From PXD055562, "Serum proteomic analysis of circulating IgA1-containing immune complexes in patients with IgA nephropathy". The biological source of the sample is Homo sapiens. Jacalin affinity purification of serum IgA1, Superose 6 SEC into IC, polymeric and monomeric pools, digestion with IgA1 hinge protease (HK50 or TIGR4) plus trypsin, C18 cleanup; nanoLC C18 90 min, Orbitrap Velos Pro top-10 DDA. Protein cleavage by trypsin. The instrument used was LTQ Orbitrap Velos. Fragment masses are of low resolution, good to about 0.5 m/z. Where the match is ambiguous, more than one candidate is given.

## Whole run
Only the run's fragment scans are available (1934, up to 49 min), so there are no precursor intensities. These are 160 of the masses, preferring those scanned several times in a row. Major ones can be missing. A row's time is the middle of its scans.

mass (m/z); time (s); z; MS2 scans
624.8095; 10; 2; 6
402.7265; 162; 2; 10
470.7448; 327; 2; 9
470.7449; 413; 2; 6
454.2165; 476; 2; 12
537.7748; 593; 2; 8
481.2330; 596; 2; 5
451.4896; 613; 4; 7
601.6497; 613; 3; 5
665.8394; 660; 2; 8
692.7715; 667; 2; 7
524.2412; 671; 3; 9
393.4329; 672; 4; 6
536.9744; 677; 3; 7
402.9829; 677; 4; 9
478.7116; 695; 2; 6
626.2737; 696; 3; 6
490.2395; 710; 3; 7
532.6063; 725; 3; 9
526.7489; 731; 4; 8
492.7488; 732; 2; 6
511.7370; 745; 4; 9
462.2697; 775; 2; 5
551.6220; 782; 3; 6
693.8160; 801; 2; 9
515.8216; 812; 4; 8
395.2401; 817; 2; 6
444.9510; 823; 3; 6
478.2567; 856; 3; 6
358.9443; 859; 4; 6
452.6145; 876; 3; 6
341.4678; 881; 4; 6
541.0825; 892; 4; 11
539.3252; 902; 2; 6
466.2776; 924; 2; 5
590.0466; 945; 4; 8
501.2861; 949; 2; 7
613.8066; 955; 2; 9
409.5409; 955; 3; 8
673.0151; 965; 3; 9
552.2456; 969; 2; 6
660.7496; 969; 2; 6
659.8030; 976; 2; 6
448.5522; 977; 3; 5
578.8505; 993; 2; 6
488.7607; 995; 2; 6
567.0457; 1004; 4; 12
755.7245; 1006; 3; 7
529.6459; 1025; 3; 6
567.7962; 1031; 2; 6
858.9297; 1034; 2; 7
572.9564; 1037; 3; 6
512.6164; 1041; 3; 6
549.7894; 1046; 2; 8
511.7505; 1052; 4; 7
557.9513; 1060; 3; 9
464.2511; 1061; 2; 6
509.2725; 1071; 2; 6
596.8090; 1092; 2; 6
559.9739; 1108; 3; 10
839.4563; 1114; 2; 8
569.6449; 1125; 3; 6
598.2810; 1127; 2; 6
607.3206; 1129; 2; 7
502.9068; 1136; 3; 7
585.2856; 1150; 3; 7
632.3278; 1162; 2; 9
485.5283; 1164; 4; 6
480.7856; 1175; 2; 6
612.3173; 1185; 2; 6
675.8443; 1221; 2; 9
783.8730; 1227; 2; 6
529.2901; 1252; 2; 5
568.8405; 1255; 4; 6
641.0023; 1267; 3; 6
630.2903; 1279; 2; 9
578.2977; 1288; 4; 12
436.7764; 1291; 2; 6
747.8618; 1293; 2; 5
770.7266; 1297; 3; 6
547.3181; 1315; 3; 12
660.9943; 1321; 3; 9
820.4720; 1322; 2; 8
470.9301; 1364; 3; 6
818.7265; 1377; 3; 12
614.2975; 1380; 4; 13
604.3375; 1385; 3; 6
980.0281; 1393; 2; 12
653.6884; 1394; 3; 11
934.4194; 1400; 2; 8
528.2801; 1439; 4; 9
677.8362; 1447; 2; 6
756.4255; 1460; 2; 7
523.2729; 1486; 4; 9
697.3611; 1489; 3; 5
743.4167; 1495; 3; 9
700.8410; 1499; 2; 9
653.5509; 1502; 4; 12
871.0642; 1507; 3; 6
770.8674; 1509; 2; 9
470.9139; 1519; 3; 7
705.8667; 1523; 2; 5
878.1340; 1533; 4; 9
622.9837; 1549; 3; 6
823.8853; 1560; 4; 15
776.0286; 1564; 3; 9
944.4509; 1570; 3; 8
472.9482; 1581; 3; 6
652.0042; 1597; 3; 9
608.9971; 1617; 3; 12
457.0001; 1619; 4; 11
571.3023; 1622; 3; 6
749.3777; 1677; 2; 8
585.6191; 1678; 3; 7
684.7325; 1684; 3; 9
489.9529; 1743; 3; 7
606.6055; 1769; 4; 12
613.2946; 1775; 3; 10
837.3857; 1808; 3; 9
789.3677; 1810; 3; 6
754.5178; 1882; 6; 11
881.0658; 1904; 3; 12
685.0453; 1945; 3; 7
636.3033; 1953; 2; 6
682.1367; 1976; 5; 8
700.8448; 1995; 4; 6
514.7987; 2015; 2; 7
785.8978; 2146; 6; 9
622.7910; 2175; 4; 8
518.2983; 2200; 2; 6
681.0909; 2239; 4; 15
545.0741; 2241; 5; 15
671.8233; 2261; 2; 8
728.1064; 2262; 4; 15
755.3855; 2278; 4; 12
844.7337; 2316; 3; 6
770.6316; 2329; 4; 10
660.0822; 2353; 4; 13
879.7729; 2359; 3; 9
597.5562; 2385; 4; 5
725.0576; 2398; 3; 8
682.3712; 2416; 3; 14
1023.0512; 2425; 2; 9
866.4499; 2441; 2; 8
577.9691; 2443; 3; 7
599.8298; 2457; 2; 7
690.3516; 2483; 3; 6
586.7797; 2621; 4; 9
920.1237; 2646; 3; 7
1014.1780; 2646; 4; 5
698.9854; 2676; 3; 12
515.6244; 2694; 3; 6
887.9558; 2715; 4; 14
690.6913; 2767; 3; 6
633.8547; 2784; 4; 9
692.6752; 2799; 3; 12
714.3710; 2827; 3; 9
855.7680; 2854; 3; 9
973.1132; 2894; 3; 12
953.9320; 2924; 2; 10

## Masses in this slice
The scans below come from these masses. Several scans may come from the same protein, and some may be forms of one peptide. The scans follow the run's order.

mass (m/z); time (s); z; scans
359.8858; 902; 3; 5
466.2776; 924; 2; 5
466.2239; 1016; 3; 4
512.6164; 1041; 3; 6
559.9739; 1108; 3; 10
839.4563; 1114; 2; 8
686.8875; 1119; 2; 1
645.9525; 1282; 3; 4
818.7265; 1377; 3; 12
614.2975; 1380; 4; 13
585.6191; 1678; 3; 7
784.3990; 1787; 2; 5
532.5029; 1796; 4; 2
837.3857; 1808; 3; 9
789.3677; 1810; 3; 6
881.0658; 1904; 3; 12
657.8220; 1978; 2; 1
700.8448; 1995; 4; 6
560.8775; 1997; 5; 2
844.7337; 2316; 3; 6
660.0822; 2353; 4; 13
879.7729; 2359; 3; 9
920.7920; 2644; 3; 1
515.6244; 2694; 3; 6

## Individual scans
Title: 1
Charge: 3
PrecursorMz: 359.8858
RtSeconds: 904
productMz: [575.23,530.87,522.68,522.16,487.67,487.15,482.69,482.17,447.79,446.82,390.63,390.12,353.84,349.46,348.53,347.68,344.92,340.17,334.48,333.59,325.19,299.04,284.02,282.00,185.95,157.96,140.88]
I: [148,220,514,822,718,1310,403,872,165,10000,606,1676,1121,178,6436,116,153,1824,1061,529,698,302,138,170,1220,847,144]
Match: NALLVRYTK
ID confidence: 99%
Peak assignments: 333.59 -> y5++ | 390.12 -> y6++ | 446.82 -> y7++ | 482.17 -> y8++ | 185.95 -> b2+ | 299.04 -> b3+ | 334.48 -> b6++ | 157.96 -> a2+ | 353.84 -> precursor-H2O+++

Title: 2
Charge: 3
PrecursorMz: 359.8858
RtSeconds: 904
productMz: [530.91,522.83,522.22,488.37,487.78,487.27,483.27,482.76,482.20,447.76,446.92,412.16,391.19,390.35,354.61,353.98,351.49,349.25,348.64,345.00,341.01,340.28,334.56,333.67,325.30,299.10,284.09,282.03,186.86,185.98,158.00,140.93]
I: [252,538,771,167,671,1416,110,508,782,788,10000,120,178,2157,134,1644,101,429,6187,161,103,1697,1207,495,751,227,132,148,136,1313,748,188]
The same precursor as scan 1 and at about the same time. The peaks in common include scan 1's b2+, b3+, b6++, y5++, y6++, y7++ and y8++.
Match: NALLVRYTK
ID confidence: 99%
Peak assignments: 333.67 -> y5++ | 390.35 -> y6++ | 446.92 -> y7++ | 482.20 -> y8++ | 185.98 -> b2+ | 299.10 -> b3+ | 334.56 -> b6++ | 158.00 -> a2+ | 353.98 -> precursor-H2O+++

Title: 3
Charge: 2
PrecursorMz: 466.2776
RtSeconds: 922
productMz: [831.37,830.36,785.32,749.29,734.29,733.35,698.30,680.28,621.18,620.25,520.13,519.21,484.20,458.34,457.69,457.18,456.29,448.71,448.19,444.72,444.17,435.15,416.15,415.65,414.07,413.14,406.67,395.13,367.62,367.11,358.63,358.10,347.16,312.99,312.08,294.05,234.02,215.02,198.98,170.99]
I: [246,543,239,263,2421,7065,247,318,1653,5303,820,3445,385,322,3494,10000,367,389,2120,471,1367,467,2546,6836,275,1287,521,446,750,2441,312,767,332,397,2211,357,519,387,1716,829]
Match: TPLTATLSK
ID confidence: 99%
Peak assignments: 234.02 -> y2+ | 347.16 -> y3+ | 448.19 -> y4+ | 519.21 -> y5+ | 620.25 -> y6+ | 733.35 -> y7+ | 367.11 -> y7++ | 830.36 -> y8+ | 415.65 -> y8++ | 198.98 -> b2+ | 312.08 -> b3+ | 413.14 -> b4+ | 484.20 -> b5+ | 698.30 -> b7+ | 785.32 -> b8+ | 294.05 -> b3-H2O+ | 395.13 -> b4-H2O+ | 680.28 -> b7-H2O+ | 170.99 -> a2+ | 457.18 -> precursor-H2O++ | 414.07 -> b4+ M+1 | 520.13 -> y5+ M+1 | 621.18 -> y6+ M+1 | 734.29 -> y7+ M+1 | 831.37 -> y8+ M+1

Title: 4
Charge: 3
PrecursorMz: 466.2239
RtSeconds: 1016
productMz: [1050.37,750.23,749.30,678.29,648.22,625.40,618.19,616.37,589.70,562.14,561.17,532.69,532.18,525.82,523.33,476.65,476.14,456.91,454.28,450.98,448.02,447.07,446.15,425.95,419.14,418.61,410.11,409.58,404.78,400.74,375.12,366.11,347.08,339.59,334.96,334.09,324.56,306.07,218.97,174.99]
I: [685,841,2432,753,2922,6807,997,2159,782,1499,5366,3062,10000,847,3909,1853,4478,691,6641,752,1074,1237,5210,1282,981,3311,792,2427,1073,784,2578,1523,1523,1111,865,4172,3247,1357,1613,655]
Match: FWKTDASDVKPC
ID confidence: 99%
Peak assignments: 218.97 -> y2+ | 347.08 -> y3+ | 446.15 -> y4+ | 561.17 -> y5+ | 648.22 -> y6+ | 324.56 -> y6++ | 532.18 -> y10++ | 625.40 -> y11++ | 334.09 -> b2+ | 678.29 -> b5+ | 339.59 -> b5++ | 749.30 -> b6+ | 375.12 -> b6++ | 418.61 -> b7++ | 476.14 -> b8++ | 1050.37 -> b9+ | 525.82 -> b9++ | 589.70 -> b10++ | 425.95 -> b11+++ | 523.33 -> y10-H2O++ | 616.37 -> y11-H2O++ | 366.11 -> b6-H2O++ | 306.07 -> a2+ | 447.07 -> y4+ M+1 | 562.14 -> y5+ M+1 | 750.23 -> b6+ M+1

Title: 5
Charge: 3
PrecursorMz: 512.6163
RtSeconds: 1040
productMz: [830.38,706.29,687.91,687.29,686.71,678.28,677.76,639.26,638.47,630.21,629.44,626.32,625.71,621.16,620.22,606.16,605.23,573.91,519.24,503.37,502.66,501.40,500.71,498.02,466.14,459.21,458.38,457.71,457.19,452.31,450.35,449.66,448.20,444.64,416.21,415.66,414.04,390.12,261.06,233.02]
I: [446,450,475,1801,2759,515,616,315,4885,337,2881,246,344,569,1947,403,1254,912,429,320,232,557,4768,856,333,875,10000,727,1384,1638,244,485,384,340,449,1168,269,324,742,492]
Relative to scan 3, this peptide measures about 604.29 Da heavier. Shared peaks include scan 3's y4+, y5+, y6+, y8+ and y8++.
Match: YPESKTPLTATLSK
ID confidence: 99%
Peak assignments: 448.20 -> y4+ | 519.24 -> y5+ | 620.22 -> y6+ | 830.38 -> y8+ | 415.66 -> y8++ | 466.14 -> y9++ | 573.91 -> y11++ | 638.47 -> y12++ | 687.29 -> y13++ | 458.38 -> y13+++ | 261.06 -> b2+ | 390.12 -> b3+ | 605.23 -> b5+ | 706.29 -> b6+ | 457.19 -> y9-H2O++ | 629.44 -> y12-H2O++ | 452.31 -> y13-H2O+++ | 233.02 -> a2+ | 500.71 -> b9-H2O++ or b9-NH3++ | 606.16 -> b5+ M+1 | 621.16 -> y6+ M+1

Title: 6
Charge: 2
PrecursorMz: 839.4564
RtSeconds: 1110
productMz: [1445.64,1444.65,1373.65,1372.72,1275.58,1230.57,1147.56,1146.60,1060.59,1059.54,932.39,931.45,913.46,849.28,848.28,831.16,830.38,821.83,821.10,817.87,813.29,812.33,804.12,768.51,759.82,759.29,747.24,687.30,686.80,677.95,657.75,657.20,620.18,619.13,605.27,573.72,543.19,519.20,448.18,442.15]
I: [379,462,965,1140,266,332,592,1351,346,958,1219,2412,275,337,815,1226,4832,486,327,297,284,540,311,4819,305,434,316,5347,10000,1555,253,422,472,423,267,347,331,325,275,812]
Compared with scan 5, the neutral mass is about 142.07 Da heavier. Recurring here: that scan's y4+, y5+, y6+, y11++ and y13++. Moved by the same mass: that scan's b5+ to 747.24 (b7+ here), b6+ to 848.28 (b8+ here).
Match: AAYPESKTPLTATLSK
ID confidence: 99%
Peak assignments: 448.18 -> y4+ | 519.20 -> y5+ | 620.18 -> y6+ | 931.45 -> y9+ | 1059.54 -> y10+ | 1146.60 -> y11+ | 573.72 -> y11++ | 1275.58 -> y12+ | 1372.72 -> y13+ | 686.80 -> y13++ | 768.51 -> y14++ | 619.13 -> b6+ | 747.24 -> b7+ | 848.28 -> b8+ | 1230.57 -> b12+ | 1444.65 -> b14+ | 812.33 -> y8-H2O+ | 913.46 -> y9-H2O+ | 677.95 -> y13-H2O++ | 759.29 -> y14-H2O++ | 849.28 -> b8+ M+1 | 932.39 -> y9+ M+1 | 1060.59 -> y10+ M+1 | 1147.56 -> y11+ M+1 | 1373.65 -> y13+ M+1 | 1445.64 -> b14+ M+1

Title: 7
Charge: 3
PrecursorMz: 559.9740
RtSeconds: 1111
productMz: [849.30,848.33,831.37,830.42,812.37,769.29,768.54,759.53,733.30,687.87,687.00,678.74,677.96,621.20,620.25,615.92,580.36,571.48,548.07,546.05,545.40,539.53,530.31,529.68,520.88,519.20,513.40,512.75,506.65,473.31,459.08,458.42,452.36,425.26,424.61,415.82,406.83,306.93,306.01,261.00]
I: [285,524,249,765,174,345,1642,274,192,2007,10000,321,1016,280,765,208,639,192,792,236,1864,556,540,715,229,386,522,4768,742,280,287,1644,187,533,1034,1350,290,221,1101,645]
The same neutral mass as scan 6, in a different charge state and at about the same time. Shared peaks include scan 6's b8+, y5+, y6+, y13++ and y14++.
Match: AAYPESKTPLTATLSK
ID confidence: 99%
Peak assignments: 519.20 -> y5+ | 620.25 -> y6+ | 733.30 -> y7+ | 830.42 -> y8+ | 687.00 -> y13++ | 458.42 -> y13+++ | 768.54 -> y14++ | 512.75 -> y14+++ | 306.01 -> b3+ | 848.33 -> b8+ | 424.61 -> b8++ | 473.31 -> b9++ | 529.68 -> b10++ | 580.36 -> b11++ | 615.92 -> b12++ | 677.96 -> y13-H2O++ | 415.82 -> y8++ or b8-H2O++ | 621.20 -> y6+ M+1 | 831.37 -> y8+ M+1 | 849.30 -> b8+ M+1

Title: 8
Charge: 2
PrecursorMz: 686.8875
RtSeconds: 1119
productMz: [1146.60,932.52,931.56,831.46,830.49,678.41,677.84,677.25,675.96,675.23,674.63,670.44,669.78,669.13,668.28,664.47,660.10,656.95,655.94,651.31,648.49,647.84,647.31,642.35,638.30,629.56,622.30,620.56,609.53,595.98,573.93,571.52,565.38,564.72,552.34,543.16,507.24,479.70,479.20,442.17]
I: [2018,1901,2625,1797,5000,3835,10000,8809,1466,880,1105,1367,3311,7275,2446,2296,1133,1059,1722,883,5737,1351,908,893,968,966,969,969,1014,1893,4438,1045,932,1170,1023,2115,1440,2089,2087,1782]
Against scan 5, the neutral mass is about 163.07 Da lighter. Shared peaks include that scan's y8+, y11++ and y12++. Moved by the same mass: that scan's b5+ to 442.17 (b4+ here), b6+ to 543.16 (b5+ here).
Match: PESKTPLTATLSK
ID confidence: 75%
Peak assignments: 830.49 -> y8+ | 931.56 -> y9+ | 1146.60 -> y11+ | 573.93 -> y11++ | 638.30 -> y12++ | 442.17 -> b4+ | 543.16 -> b5+ | 622.30 -> b6-H2O+ | 677.84 -> precursor-H2O++ | 831.46 -> y8+ M+1 | 932.52 -> y9+ M+1

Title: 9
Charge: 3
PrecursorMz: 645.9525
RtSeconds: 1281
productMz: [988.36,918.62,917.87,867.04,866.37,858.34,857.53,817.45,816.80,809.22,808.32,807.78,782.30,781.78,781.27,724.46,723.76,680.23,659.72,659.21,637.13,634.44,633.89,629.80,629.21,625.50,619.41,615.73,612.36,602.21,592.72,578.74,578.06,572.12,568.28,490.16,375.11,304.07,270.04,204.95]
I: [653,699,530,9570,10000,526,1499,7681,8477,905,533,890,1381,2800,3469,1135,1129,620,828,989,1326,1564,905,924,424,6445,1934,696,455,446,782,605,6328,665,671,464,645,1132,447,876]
Match: TCVADESAENCDKSLHTL
ID confidence: 90%
Peak assignments: 615.73 -> y11++ | 659.21 -> y12++ | 723.76 -> y13++ | 781.27 -> y14++ | 816.80 -> y15++ | 866.37 -> y16++ | 578.06 -> y16+++ | 917.87 -> y17++ | 612.36 -> y17+++ | 204.95 -> b2+ | 304.07 -> b3+ | 375.11 -> b4+ | 490.16 -> b5+ | 680.23 -> y6-H2O+ | 807.78 -> y15-H2O++ | 857.53 -> y16-H2O++ | 619.41 -> b6+ or b12++

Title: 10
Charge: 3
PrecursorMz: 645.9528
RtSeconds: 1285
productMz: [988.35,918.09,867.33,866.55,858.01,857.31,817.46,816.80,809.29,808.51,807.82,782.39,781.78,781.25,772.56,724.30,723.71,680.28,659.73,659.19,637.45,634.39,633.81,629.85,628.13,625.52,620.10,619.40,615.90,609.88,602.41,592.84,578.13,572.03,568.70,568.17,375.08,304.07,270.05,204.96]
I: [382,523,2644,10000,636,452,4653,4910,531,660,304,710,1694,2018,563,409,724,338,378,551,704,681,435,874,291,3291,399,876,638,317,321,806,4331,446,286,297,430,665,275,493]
Same precursor as scan 9 and at about the same time. Recurring here: scan 9's y11++, y12++, y13++, y14++, y15++, y16++, y16+++ and y17++.
Match: TCVADESAENCDKSLHTL
ID confidence: 90%
Peak assignments: 615.90 -> y11++ | 659.19 -> y12++ | 723.71 -> y13++ | 781.25 -> y14++ | 816.80 -> y15++ | 866.55 -> y16++ | 578.13 -> y16+++ | 918.09 -> y17++ | 204.96 -> b2+ | 304.07 -> b3+ | 375.08 -> b4+ | 680.28 -> y6-H2O+ | 619.40 -> b6+ or b12++

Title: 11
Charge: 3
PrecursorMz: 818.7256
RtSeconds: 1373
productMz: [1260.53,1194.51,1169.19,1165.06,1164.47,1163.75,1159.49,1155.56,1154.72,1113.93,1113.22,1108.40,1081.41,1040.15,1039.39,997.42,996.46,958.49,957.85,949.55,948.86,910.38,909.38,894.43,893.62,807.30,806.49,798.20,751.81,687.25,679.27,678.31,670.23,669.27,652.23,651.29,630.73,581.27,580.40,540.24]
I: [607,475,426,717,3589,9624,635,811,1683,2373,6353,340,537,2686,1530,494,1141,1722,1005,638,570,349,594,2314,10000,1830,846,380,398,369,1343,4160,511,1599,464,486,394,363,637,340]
Match: KTFYEPGEEITYSCKPGYVSR
ID confidence: 99%
Peak assignments: 678.31 -> y6+ | 806.49 -> y7+ | 909.38 -> y8+ | 996.46 -> y9+ | 1159.49 -> y10+ | 580.40 -> y10++ | 1260.53 -> y11+ | 630.73 -> y11++ | 687.25 -> y12++ | 751.81 -> y13++ | 893.62 -> y16++ | 957.85 -> y17++ | 1039.39 -> y18++ | 1113.22 -> y19++ | 1163.75 -> y20++ | 540.24 -> b4+ | 669.27 -> b5+ | 1081.41 -> b9+ | 1194.51 -> b10+ | 807.30 -> y14-H2O++ | 948.86 -> y17-H2O++ | 1154.72 -> y20-H2O++ | 651.29 -> b5-H2O+ | 670.23 -> b5+ M+1 | 679.27 -> y6+ M+1 | 910.38 -> y8+ M+1 | 997.42 -> y9+ M+1

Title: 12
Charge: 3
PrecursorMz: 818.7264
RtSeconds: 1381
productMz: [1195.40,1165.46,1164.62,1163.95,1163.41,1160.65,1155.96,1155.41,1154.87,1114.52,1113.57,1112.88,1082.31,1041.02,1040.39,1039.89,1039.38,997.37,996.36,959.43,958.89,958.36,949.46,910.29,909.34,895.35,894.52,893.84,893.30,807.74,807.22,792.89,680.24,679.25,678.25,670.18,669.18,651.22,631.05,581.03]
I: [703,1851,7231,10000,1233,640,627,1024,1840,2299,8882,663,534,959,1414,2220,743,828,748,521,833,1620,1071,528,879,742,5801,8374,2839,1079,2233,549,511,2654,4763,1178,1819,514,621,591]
Same precursor as scan 11 and at about the same time. The peaks in common include that scan's y6+, y8+, y9+, y11++, y16++, y18++, y19++ and y20++.
Match: KTFYEPGEEITYSCKPGYVSR
ID confidence: 99%
Peak assignments: 581.03 -> y5+ | 678.25 -> y6+ | 909.34 -> y8+ | 996.36 -> y9+ | 631.05 -> y11++ | 893.84 -> y16++ | 958.36 -> y17++ | 1039.89 -> y18++ | 1112.88 -> y19++ | 1163.95 -> y20++ | 669.18 -> b5+ | 651.22 -> b5-H2O+ | 679.25 -> y6+ M+1 | 910.29 -> y8+ M+1

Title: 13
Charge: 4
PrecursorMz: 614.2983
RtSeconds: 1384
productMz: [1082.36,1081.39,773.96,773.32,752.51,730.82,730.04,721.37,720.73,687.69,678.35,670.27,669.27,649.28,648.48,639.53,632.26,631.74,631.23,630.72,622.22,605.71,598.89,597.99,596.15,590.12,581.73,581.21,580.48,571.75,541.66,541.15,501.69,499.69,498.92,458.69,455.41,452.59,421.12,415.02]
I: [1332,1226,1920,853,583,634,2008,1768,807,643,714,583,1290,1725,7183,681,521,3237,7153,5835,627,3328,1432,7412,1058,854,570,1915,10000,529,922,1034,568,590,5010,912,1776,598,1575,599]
Same neutral mass as scan 12, at another charge and at about the same time. The peaks in common include scan 12's b5+, y5+, y6+ and y11++.
Match: KTFYEPGEEITYSCKPGYVSR
ID confidence: 90%
Peak assignments: 581.21 -> y5+ | 678.35 -> y6+ | 455.41 -> y8++ | 498.92 -> y9++ | 580.48 -> y10++ | 631.23 -> y11++ | 421.12 -> y11+++ | 458.69 -> y12+++ | 501.69 -> y13+++ | 596.15 -> y16+++ | 669.27 -> b5+ | 1081.39 -> b9+ | 541.15 -> b9++ | 597.99 -> b10++ | 648.48 -> b11++ | 730.04 -> b12++ | 773.32 -> b13++ | 720.73 -> b12-H2O++ | 670.27 -> b5+ M+1

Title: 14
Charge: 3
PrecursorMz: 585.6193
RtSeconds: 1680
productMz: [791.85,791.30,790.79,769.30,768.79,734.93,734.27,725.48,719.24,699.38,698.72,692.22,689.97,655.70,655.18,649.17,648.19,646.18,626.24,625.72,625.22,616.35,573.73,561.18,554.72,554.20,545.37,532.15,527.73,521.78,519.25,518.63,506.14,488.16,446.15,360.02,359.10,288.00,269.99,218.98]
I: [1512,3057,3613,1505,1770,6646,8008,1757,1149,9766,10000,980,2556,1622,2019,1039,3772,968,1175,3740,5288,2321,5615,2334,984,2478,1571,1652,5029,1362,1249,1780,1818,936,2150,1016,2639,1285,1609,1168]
Relative to scan 4, the neutral mass is about 358.19 Da heavier. The peaks in common include scan 4's y2+, y4+, y5+, y6+, y10++ and y11++. Shifted by that mass, divided by the ion's charge: that scan's b2+ to 692.22 (b6+ here), b5++ to 518.63 (b9++ here), b6++ to 554.20 (b10++ here), b8++ to 655.18 (b12++ here), b10++ to 768.79 (b14++ here).
Match: SSLAFWKTDASDVKPC
ID confidence: 99%
Peak assignments: 218.98 -> y2+ | 446.15 -> y4+ | 561.18 -> y5+ | 648.19 -> y6+ | 719.24 -> y7+ | 532.15 -> y10++ | 625.22 -> y11++ | 698.72 -> y12++ | 734.27 -> y13++ | 790.79 -> y14++ | 527.73 -> y14+++ | 288.00 -> b3+ | 359.10 -> b4+ | 506.14 -> b5+ | 692.22 -> b6+ | 518.63 -> b9++ | 554.20 -> b10++ | 655.18 -> b12++ | 768.79 -> b14++ | 616.35 -> y11-H2O++ | 488.16 -> b5-H2O+ | 646.18 -> b12-H2O++ | 545.37 -> b10-H2O++ or b15+++ | 649.17 -> y6+ M+1

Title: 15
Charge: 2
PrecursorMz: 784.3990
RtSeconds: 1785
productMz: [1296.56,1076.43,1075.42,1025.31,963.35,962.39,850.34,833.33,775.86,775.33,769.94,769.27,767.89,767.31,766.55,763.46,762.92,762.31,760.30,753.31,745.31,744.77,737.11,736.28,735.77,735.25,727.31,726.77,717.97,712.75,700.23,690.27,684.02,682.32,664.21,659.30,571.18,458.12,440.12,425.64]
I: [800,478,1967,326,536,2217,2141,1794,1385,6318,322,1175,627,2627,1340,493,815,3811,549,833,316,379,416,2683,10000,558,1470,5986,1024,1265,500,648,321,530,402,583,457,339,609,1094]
Match: STSSLLEACTFRRP
ID confidence: 80%
Peak assignments: 850.34 -> y7+ | 425.64 -> y7++ | 1296.56 -> b12+ | 726.77 -> b13++ | 659.30 -> y5-NH3+ | 762.31 -> y6-NH3+ | 833.33 -> y7-NH3+ | 962.39 -> y8-NH3+ | 1075.42 -> y9-NH3+ | 458.12 -> b5-H2O+ | 571.18 -> b6-H2O+ | 700.23 -> b7-H2O+ | 775.33 -> precursor-H2O++ | 963.35 -> y8-NH3+ M+1 | 1076.43 -> y9-NH3+ M+1

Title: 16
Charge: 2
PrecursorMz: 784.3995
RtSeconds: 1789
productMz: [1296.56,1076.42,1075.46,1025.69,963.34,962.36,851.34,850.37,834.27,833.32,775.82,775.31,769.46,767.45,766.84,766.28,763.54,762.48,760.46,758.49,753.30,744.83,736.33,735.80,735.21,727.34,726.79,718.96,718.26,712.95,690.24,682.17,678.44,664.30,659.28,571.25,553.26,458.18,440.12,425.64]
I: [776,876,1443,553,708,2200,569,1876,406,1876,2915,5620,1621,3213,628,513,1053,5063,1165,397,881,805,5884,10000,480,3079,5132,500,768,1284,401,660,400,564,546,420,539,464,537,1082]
Match: STSSLLEACTFRRP
ID confidence: 85%
Peak assignments: 850.37 -> y7+ | 425.64 -> y7++ | 718.26 -> b7+ | 1296.56 -> b12+ | 726.79 -> b13++ | 659.28 -> y5-NH3+ | 833.32 -> y7-NH3+ | 962.36 -> y8-NH3+ | 1075.46 -> y9-NH3+ | 458.18 -> b5-H2O+ | 571.25 -> b6-H2O+ | 775.31 -> precursor-H2O++ | 834.27 -> y7-NH3+ M+1 | 851.34 -> y7+ M+1 | 963.34 -> y8-NH3+ M+1 | 1076.42 -> y9-NH3+ M+1

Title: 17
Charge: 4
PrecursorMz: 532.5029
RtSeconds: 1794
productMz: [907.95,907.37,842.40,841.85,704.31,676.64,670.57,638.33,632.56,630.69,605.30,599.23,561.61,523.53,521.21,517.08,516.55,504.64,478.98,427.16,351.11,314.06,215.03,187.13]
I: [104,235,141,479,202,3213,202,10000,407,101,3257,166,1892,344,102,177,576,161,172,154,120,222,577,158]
Match: VDVMCTAFHDNEETFLKK
ID confidence: 90%
Peak assignments: 704.31 -> y11++ | 841.85 -> y14++ | 561.61 -> y14+++ | 907.37 -> y15++ | 605.30 -> y15+++ | 638.33 -> y16+++ | 676.64 -> y17+++ | 215.03 -> b2+ | 314.06 -> b3+

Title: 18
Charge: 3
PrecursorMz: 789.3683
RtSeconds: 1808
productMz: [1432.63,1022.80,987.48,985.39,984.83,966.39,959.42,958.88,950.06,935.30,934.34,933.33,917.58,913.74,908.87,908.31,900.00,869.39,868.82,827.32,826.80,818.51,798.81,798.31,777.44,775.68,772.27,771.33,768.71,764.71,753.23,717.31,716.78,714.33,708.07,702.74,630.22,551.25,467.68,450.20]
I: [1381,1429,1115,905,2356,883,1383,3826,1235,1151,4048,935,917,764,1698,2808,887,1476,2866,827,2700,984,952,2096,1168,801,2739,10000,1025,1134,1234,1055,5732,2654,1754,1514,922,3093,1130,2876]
Match: GLNLCEPNNKEGYYGYTGAFR
ID confidence: 99%
Peak assignments: 450.20 -> y4+ | 551.25 -> y5+ | 714.33 -> y6+ | 771.33 -> y7+ | 934.34 -> y8+ | 467.68 -> y8++ | 868.82 -> y15++ | 933.33 -> y16++ | 984.83 -> y17++ | 630.22 -> b6+ | 1432.63 -> b13+ | 716.78 -> b13++ | 798.31 -> b14++ | 826.80 -> b15++ | 908.31 -> b16++ | 958.88 -> b17++ | 987.48 -> b18++ | 1022.80 -> b19++ | 950.06 -> b17-H2O++ | 772.27 -> y7+ M+1 | 935.30 -> y8+ M+1

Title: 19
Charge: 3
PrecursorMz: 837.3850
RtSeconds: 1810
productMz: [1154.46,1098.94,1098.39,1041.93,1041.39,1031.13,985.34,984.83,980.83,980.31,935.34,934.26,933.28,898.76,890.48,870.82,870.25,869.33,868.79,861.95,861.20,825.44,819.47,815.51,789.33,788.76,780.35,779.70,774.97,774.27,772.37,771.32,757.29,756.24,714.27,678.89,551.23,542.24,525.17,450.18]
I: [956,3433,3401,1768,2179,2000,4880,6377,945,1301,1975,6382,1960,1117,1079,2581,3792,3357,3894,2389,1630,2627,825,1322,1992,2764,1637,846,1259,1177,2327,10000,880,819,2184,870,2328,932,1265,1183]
Compared with scan 18, this peptide measures about 144.05 Da heavier. The peaks in common include scan 18's y4+, y5+, y6+, y7+, y8+, y15++, y16++ and y17++. Shifted by that mass, divided by the ion's charge: that scan's b6+ to 774.27 (b8+ here), b13++ to 788.76 (b15++ here), b14++ to 870.25 (b16++ here), b15++ to 898.76 (b17++ here), b16++ to 980.31 (b18++ here).
Match: GSGLNLCEPNNKEGYYGYTGAFR
ID confidence: 99%
Peak assignments: 450.18 -> y4+ | 551.23 -> y5+ | 714.27 -> y6+ | 771.32 -> y7+ | 934.26 -> y8+ | 1154.46 -> y10+ | 868.79 -> y15++ | 933.28 -> y16++ | 984.83 -> y17++ | 1041.39 -> y18++ | 1098.94 -> y19++ | 542.24 -> b6+ | 774.27 -> b8+ | 985.34 -> b10+ | 678.89 -> b13++ | 788.76 -> b15++ | 870.25 -> b16++ | 898.76 -> b17++ | 980.31 -> b18++ | 1031.13 -> b19++ | 525.17 -> b6-NH3+ | 756.24 -> b8-H2O+ | 757.29 -> b8-NH3+ | 772.37 -> y7+ M+1 | 935.34 -> y8+ M+1

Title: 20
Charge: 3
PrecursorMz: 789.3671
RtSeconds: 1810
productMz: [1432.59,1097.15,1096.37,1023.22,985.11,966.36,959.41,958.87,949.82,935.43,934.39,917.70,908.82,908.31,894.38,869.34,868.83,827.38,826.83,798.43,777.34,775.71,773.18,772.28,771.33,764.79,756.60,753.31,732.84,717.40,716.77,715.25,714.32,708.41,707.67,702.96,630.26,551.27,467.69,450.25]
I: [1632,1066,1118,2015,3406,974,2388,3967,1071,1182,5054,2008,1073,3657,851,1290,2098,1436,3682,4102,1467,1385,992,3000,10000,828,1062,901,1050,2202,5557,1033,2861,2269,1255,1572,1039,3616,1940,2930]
The same precursor as scan 18 and at about the same time. The peaks in common include scan 18's y4+, y5+, y6+, y7+, y8+, y8++, y15++ and y17++.
Match: GLNLCEPNNKEGYYGYTGAFR
ID confidence: 99%
Peak assignments: 450.25 -> y4+ | 551.27 -> y5+ | 714.32 -> y6+ | 771.33 -> y7+ | 934.39 -> y8+ | 467.69 -> y8++ | 868.83 -> y15++ | 985.11 -> y17++ | 732.84 -> y19+++ | 630.26 -> b6+ | 1432.59 -> b13+ | 716.77 -> b13++ | 798.43 -> b14++ | 826.83 -> b15++ | 908.31 -> b16++ | 958.87 -> b17++ | 1023.22 -> b19++ | 1096.37 -> b20++ | 753.31 -> y7-H2O+ | 949.82 -> b17-H2O++ | 715.25 -> y6+ M+1 | 772.28 -> y7+ M+1 | 935.43 -> y8+ M+1

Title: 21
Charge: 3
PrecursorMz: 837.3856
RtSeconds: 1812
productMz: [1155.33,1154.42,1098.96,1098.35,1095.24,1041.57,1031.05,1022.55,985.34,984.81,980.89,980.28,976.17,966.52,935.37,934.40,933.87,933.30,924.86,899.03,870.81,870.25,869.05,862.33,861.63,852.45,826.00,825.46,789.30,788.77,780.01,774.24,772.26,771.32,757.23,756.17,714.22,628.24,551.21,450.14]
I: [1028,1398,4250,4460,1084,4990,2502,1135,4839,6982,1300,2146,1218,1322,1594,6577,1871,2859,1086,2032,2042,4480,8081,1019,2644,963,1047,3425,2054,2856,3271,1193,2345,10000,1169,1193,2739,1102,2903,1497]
The same precursor as scan 19 and at about the same time. The peaks in common include scan 19's y6+, y7+, y8+, y10+, y15++, y16++, y17++ and y18++.
Match: GSGLNLCEPNNKEGYYGYTGAFR
ID confidence: 99%
Peak assignments: 450.14 -> y4+ | 551.21 -> y5+ | 714.22 -> y6+ | 771.32 -> y7+ | 934.40 -> y8+ | 1154.42 -> y10+ | 869.05 -> y15++ | 933.30 -> y16++ | 984.81 -> y17++ | 1041.57 -> y18++ | 1098.35 -> y19++ | 774.24 -> b8+ | 985.34 -> b10+ | 788.77 -> b15++ | 870.81 -> b16++ | 899.03 -> b17++ | 980.28 -> b18++ | 1031.05 -> b19++ | 1095.24 -> b21++ | 628.24 -> b7-NH3+ | 756.17 -> b8-H2O+ | 780.01 -> b15-H2O++ | 772.26 -> y7+ M+1 | 935.37 -> y8+ M+1 | 1155.33 -> y10+ M+1

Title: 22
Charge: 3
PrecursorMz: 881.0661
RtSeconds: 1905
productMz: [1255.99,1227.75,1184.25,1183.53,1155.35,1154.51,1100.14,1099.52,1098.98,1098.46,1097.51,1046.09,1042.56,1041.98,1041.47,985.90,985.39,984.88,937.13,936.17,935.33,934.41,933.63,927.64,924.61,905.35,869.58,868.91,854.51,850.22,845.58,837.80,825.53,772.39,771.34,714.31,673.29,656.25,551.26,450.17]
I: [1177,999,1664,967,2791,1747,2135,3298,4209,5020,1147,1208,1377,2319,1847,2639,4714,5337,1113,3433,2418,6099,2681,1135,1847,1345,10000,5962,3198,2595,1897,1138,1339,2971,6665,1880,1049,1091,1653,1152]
Against scan 21, the neutral mass is about 131.04 Da heavier. The peaks in common include scan 21's y7+, y8+, y10+, y15++, y16++, y17++, y18++ and y19++. Moved by the same mass, divided by the ion's charge: scan 21's b8+ to 905.35 (b9+ here), b15++ to 854.51 (b16++ here), b16++ to 936.17 (b17++ here), b18++ to 1046.09 (b19++ here).
Match: MGSGLNLCEPNNKEGYYGYTGAFR
ID confidence: 99%
Peak assignments: 450.17 -> y4+ | 551.26 -> y5+ | 714.31 -> y6+ | 771.34 -> y7+ | 934.41 -> y8+ | 1097.51 -> y9+ | 1154.51 -> y10+ | 868.91 -> y15++ | 933.63 -> y16++ | 984.88 -> y17++ | 1041.47 -> y18++ | 1098.46 -> y19++ | 1155.35 -> y20++ | 1183.53 -> y21++ | 1255.99 -> y23++ | 673.29 -> b7+ | 905.35 -> b9+ | 854.51 -> b16++ | 936.17 -> b17++ | 1046.09 -> b19++ | 924.61 -> y16-H2O++ | 656.25 -> b7-NH3+ | 845.58 -> b16-H2O++ | 772.39 -> y7+ M+1 | 935.33 -> y8+ M+1

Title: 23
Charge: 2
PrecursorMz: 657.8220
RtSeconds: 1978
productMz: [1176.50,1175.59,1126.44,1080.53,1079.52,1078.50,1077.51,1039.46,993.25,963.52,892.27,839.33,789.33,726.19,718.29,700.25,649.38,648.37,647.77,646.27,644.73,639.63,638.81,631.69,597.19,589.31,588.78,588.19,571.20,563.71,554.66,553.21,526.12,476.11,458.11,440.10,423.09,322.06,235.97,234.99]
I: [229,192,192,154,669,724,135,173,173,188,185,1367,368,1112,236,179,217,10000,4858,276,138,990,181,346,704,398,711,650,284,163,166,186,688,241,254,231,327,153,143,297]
Match: STSSLLEACTFR
ID confidence: 99%
Peak assignments: 322.06 -> y2+ | 423.09 -> y3+ | 526.12 -> y4+ | 597.19 -> y5+ | 726.19 -> y6+ | 839.33 -> y7+ | 476.11 -> b5+ | 718.29 -> b7+ | 789.33 -> b8+ | 458.11 -> b5-H2O+ | 571.20 -> b6-H2O+ | 700.25 -> b7-H2O+ | 648.37 -> precursor-H2O++

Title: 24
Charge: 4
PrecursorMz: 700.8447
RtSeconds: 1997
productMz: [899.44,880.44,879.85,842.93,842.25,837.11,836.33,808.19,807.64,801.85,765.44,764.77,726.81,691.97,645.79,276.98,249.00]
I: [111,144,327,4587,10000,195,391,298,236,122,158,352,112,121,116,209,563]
Match: YICENQDSISSKLKECCEKPLLEK
ID confidence: 90%
Peak assignments: 764.77 -> y20+++ | 842.25 -> y22+++ | 276.98 -> b2+ | 249.00 -> a2+

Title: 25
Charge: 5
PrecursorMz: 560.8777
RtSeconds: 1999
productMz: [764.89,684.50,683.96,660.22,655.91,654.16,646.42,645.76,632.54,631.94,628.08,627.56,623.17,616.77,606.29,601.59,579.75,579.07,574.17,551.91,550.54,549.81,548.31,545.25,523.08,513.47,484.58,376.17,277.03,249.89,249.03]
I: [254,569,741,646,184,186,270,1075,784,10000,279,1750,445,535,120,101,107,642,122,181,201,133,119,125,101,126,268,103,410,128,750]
Match: YICENQDSISSKLKECCEKPLLEK
ID confidence: 90%
Peak assignments: 645.76 -> y17+++ | 764.89 -> y20+++ | 277.03 -> b2+ | 623.17 -> b5+ | 249.03 -> a2+

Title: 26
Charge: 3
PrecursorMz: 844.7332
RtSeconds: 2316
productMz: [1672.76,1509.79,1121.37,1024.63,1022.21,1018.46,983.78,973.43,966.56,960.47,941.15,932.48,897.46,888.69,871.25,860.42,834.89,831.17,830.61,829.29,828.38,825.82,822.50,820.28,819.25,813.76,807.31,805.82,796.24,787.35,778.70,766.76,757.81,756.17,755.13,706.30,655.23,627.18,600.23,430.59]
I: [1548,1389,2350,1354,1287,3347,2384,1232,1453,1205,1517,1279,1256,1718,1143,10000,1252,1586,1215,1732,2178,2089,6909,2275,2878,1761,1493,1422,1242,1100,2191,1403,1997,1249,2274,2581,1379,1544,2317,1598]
Match: QEGQALEYVCPSGFYPYPVQTR
ID confidence: 90%
Peak assignments: 600.23 -> y5+ | 860.42 -> y7+ | 430.59 -> y7++ | 706.30 -> y12++ | 757.81 -> y13++ | 807.31 -> y14++ | 888.69 -> y15++ | 627.18 -> b6+ | 1018.46 -> b9+ | 1121.37 -> b10+ | 1509.79 -> b14+ | 755.13 -> b14++ | 1672.76 -> b15+

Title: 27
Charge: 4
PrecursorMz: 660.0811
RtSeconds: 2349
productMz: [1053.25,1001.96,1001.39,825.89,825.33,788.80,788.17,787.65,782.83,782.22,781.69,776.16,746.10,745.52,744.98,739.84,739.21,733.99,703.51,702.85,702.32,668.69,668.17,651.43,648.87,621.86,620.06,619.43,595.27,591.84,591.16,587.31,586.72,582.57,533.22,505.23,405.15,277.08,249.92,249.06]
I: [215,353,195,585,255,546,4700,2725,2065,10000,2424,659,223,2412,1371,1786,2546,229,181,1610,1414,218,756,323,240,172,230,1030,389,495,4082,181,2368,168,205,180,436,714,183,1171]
Match: YLQQCPFEDHVKLVNEVTEFAK
ID confidence: 90%
Peak assignments: 595.27 -> y5+ | 586.72 -> y15+++ | 668.17 -> y17+++ | 1053.25 -> y18++ | 702.32 -> y18+++ | 788.17 -> y20+++ | 277.08 -> b2+ | 405.15 -> b3+ | 533.22 -> b4+ | 744.98 -> b12++ | 739.21 -> y19-H2O+++ | 249.06 -> a2+

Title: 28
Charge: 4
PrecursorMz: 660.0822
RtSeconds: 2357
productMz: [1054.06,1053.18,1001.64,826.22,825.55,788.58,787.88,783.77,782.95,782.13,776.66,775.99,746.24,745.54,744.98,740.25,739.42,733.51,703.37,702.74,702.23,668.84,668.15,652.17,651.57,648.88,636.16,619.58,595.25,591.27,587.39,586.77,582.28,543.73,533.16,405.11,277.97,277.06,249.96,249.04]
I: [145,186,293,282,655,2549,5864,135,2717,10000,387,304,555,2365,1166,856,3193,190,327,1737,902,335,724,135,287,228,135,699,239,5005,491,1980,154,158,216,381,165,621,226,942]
Same precursor as scan 27 and at about the same time. Recurring here: that scan's b3+, b4+, b12++, y5+, y15+++, y17+++, y18+++ and y20+++.
Match: YLQQCPFEDHVKLVNEVTEFAK
ID confidence: 99%
Peak assignments: 595.25 -> y5+ | 586.77 -> y15+++ | 1001.64 -> y17++ | 668.15 -> y17+++ | 702.74 -> y18+++ | 787.88 -> y20+++ | 277.06 -> b2+ | 405.11 -> b3+ | 533.16 -> b4+ | 744.98 -> b12++ | 249.04 -> a2+ | 739.42 -> y19-H2O+++ or y19-NH3+++

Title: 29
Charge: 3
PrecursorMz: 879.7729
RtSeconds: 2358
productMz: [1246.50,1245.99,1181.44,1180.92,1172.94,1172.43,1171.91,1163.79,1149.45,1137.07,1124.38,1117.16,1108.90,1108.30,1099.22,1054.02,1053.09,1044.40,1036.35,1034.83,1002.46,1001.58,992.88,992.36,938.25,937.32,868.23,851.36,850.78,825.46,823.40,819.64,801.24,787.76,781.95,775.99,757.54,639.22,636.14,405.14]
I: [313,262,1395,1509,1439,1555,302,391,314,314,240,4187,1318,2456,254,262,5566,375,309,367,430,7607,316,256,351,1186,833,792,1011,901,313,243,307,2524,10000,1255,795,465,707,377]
The same neutral mass as scan 27, at another charge and at about the same time. Recurring here: scan 27's b3+, y18++ and y20+++.
Match: YLQQCPFEDHVKLVNEVTEFAK
ID confidence: 99%
Peak assignments: 823.40 -> y7+ | 937.32 -> y8+ | 1036.35 -> y9+ | 1149.45 -> y10+ | 639.22 -> y11++ | 757.54 -> y13++ | 1001.58 -> y17++ | 1053.09 -> y18++ | 1117.16 -> y19++ | 1180.92 -> y20++ | 787.76 -> y20+++ | 405.14 -> b3+ | 636.14 -> b5+ | 1124.38 -> b9+ | 801.24 -> b13++ | 850.78 -> b14++ | 1137.07 -> b19++ | 1245.99 -> b21++ | 1108.30 -> y19-H2O++ or y19-NH3++ | 1172.43 -> y20-NH3++ or y20-H2O++ | 938.25 -> y8+ M+1

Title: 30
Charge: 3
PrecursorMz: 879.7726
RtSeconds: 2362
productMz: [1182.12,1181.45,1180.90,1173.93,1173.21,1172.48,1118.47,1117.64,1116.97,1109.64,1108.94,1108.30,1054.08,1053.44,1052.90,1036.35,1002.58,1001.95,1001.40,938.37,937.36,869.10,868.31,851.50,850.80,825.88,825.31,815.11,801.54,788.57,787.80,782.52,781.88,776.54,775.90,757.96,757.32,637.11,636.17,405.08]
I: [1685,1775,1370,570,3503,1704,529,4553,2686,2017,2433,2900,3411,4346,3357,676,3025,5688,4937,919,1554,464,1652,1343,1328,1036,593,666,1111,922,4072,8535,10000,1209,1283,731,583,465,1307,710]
Same neutral mass as scan 27, in a different charge state and at about the same time. Recurring here: scan 27's b3+, y18++ and y20+++.
Match: YLQQCPFEDHVKLVNEVTEFAK
ID confidence: 90%
Peak assignments: 937.36 -> y8+ | 1036.35 -> y9+ | 757.32 -> y13++ | 815.11 -> y14++ | 1001.95 -> y17++ | 1053.44 -> y18++ | 1116.97 -> y19++ | 1181.45 -> y20++ | 787.80 -> y20+++ | 405.08 -> b3+ | 636.17 -> b5+ | 801.54 -> b13++ | 850.80 -> b14++ | 1108.30 -> y19-H2O++ | 637.11 -> b5+ M+1 | 938.37 -> y8+ M+1

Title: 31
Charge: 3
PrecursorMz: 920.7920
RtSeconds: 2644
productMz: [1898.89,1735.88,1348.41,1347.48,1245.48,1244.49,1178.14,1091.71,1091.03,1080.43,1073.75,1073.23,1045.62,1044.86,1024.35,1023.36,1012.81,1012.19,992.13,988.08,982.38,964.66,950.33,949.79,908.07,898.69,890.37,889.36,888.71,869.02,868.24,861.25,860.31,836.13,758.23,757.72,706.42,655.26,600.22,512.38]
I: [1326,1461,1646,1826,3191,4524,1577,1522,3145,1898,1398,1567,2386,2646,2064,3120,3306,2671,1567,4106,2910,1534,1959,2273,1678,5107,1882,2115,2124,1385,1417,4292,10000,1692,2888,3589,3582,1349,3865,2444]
Match: LLQEGQALEYVCPSGFYPYPVQTR picked at isotope +2
ID confidence: 90%
Peak assignments: 600.22 -> y5+ | 860.31 -> y7+ | 1023.36 -> y8+ | 512.38 -> y8++ | 706.42 -> y12++ | 757.72 -> y13++ | 888.71 -> y15++ | 982.38 -> b9+ | 1244.49 -> b11+ | 1347.48 -> b12+ | 868.24 -> b16++ | 1898.89 -> b17+ | 949.79 -> b17++ | 1080.43 -> b19++ | 1178.14 -> b21++ | 861.25 -> y7+ M+1 | 1024.35 -> y8+ M+1 | 1245.48 -> b11+ M+1 | 1348.41 -> b12+ M+1

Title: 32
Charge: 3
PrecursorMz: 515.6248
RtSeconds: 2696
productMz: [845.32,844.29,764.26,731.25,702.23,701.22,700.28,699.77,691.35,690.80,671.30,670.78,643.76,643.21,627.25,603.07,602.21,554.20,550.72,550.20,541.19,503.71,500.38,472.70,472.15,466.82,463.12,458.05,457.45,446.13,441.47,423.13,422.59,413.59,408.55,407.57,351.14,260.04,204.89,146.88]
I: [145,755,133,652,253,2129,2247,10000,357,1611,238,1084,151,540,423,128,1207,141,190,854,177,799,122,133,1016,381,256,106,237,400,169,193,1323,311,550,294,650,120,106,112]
Match: no reliable match

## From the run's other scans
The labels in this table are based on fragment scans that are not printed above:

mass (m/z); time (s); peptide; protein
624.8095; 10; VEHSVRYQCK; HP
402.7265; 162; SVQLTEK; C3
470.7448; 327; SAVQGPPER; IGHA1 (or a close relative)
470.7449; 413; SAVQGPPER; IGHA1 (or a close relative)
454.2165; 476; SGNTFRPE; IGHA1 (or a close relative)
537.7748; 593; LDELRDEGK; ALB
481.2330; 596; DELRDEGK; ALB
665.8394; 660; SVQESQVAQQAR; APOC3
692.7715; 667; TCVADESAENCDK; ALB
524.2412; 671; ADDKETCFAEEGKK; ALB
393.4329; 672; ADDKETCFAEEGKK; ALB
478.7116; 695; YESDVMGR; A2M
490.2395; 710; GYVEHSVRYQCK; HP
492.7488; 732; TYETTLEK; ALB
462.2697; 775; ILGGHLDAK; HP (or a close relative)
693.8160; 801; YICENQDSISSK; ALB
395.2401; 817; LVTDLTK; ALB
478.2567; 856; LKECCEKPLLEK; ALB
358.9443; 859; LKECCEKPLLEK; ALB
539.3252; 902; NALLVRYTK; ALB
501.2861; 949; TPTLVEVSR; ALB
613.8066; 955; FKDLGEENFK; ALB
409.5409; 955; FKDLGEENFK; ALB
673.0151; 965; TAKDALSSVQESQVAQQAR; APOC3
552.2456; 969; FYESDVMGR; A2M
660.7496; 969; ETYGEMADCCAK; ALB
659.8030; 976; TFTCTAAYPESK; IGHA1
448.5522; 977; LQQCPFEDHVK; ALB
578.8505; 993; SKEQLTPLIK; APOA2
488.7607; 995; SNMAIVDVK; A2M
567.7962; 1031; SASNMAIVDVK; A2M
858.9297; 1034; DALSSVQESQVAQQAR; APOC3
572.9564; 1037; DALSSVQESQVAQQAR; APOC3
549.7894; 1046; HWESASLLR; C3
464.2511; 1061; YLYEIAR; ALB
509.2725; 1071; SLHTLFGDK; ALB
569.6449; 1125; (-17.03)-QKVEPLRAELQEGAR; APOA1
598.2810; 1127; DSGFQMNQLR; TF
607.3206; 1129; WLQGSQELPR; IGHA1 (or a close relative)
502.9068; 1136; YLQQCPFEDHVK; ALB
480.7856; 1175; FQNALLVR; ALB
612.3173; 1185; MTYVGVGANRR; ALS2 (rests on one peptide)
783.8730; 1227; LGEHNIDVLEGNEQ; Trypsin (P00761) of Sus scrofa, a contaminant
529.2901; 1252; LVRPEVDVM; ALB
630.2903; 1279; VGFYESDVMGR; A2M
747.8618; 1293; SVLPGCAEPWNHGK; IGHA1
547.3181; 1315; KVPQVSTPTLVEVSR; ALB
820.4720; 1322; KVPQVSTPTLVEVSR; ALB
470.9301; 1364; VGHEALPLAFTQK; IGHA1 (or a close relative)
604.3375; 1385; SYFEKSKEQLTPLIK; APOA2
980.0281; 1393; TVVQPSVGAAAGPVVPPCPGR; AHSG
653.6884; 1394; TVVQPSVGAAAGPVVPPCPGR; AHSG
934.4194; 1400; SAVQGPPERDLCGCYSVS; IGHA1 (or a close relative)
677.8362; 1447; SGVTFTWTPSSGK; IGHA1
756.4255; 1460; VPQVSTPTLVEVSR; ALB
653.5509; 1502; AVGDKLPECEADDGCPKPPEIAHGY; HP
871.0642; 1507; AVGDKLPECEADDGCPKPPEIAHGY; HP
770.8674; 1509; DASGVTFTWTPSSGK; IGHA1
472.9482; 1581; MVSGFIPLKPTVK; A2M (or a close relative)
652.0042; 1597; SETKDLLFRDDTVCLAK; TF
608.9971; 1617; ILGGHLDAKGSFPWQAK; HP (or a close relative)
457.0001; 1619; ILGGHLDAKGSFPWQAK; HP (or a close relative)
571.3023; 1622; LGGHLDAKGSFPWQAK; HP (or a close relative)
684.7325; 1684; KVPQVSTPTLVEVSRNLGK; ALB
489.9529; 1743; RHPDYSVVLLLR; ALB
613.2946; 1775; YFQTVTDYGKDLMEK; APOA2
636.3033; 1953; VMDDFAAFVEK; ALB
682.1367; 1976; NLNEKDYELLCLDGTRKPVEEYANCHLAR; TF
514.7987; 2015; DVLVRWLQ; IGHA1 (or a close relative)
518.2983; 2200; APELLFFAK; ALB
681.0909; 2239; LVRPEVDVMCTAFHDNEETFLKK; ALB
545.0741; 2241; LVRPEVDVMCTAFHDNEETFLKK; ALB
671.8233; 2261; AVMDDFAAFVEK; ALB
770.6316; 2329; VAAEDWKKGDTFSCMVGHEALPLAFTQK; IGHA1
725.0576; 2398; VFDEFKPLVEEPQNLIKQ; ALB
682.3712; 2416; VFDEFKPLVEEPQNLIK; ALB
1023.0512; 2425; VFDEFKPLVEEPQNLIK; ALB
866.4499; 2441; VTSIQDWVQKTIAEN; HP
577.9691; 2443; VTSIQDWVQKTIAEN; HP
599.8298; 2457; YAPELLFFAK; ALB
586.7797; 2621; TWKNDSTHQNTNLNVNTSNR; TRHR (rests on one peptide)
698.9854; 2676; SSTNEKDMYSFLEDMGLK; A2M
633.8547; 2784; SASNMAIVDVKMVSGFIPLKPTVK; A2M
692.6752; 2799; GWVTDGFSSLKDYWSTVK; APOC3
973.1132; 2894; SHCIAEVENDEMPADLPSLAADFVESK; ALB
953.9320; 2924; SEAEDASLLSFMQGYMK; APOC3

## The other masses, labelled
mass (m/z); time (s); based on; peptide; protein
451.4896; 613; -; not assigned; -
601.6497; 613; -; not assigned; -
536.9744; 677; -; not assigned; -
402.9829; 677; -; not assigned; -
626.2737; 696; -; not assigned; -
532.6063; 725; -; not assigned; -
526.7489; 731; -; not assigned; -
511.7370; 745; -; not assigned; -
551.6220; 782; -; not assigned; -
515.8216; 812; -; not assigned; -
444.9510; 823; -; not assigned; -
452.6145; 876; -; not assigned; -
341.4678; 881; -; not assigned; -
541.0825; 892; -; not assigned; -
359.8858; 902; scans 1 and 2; NALLVRYTK; ALB
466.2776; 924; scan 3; TPLTATLSK; IGHA1
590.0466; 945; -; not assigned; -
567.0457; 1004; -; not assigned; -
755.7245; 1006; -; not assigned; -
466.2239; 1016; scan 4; FWKTDASDVKPC; APOH
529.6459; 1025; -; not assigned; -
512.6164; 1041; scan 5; YPESKTPLTATLSK; IGHA1
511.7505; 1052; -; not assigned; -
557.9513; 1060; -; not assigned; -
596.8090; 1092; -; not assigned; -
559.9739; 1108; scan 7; AAYPESKTPLTATLSK; IGHA1
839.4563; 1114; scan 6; AAYPESKTPLTATLSK; IGHA1
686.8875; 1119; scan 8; PESKTPLTATLSK (uncertain); IGHA1, if the peptide is right
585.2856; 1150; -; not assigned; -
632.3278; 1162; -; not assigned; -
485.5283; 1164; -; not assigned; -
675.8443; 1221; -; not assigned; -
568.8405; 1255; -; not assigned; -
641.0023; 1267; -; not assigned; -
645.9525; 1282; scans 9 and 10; TCVADESAENCDKSLHTL; ALB
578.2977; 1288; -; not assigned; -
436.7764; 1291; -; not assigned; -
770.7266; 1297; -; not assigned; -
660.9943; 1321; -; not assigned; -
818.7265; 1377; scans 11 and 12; KTFYEPGEEITYSCKPGYVSR; APOH
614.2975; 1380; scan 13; KTFYEPGEEITYSCKPGYVSR; APOH
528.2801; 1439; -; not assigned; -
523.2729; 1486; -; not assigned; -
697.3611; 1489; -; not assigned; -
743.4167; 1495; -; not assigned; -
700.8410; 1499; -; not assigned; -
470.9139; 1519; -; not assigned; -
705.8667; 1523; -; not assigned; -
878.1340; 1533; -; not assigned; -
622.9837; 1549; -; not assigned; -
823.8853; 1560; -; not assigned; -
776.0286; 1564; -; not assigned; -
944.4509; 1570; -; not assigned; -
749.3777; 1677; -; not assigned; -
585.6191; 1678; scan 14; SSLAFWKTDASDVKPC; APOH
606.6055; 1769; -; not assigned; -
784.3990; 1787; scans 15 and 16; STSSLLEACTFRRP; TF
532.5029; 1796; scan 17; VDVMCTAFHDNEETFLKK; ALB
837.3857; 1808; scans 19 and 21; GSGLNLCEPNNKEGYYGYTGAFR; TF
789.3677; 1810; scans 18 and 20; GLNLCEPNNKEGYYGYTGAFR; TF
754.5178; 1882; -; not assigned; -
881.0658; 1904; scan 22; MGSGLNLCEPNNKEGYYGYTGAFR; TF
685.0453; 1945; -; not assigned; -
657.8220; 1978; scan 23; STSSLLEACTFR; TF
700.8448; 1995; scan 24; YICENQDSISSKLKECCEKPLLEK; ALB
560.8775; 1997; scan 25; YICENQDSISSKLKECCEKPLLEK; ALB
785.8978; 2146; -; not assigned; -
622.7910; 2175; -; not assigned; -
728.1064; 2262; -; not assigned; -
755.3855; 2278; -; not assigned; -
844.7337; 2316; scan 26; QEGQALEYVCPSGFYPYPVQTR; CFB
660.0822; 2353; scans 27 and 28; YLQQCPFEDHVKLVNEVTEFAK; ALB
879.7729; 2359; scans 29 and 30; YLQQCPFEDHVKLVNEVTEFAK; ALB
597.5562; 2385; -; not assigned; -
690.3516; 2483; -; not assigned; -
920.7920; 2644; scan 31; LLQEGQALEYVCPSGFYPYPVQTR picked at isotope +2; CFB
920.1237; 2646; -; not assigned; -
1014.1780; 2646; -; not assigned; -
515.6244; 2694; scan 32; not assigned; -
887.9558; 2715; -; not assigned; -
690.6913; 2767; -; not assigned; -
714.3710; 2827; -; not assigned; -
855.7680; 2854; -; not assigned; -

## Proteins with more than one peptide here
- Scans 1, 2, 9, 10, 17, 24, 25, 27, 28, 29 and 30: 5 peptides of Albumin (ALB, P02768). These scans cover residues 54-93, 144-161, 287-310 and 429-437 of its 609 residues.
- Scans 3, 5, 6 and 7: 3 peptides of Immunoglobulin heavy constant alpha 1 (IGHA1, P01876). These scans cover residues 206-221 of its 398 residues. Scan 8 may belong here too.
- Scans 4, 11, 12, 13 and 14: 3 peptides of Beta-2-glycoprotein 1 (APOH, P02749). These scans cover residues 38-58 and 330-345 of its 345 residues.
- Scans 16, 18, 19, 20, 21, 22 and 23: 5 peptides of Serotransferrin (TF, P02787). These scans cover residues 518-541 and 685-698 of its 698 residues. Scan 15 may belong here too.
- Scans 26 and 31: 2 peptides of Complement factor B (CFB, P00751). These scans cover residues 51-74 of its 764 residues.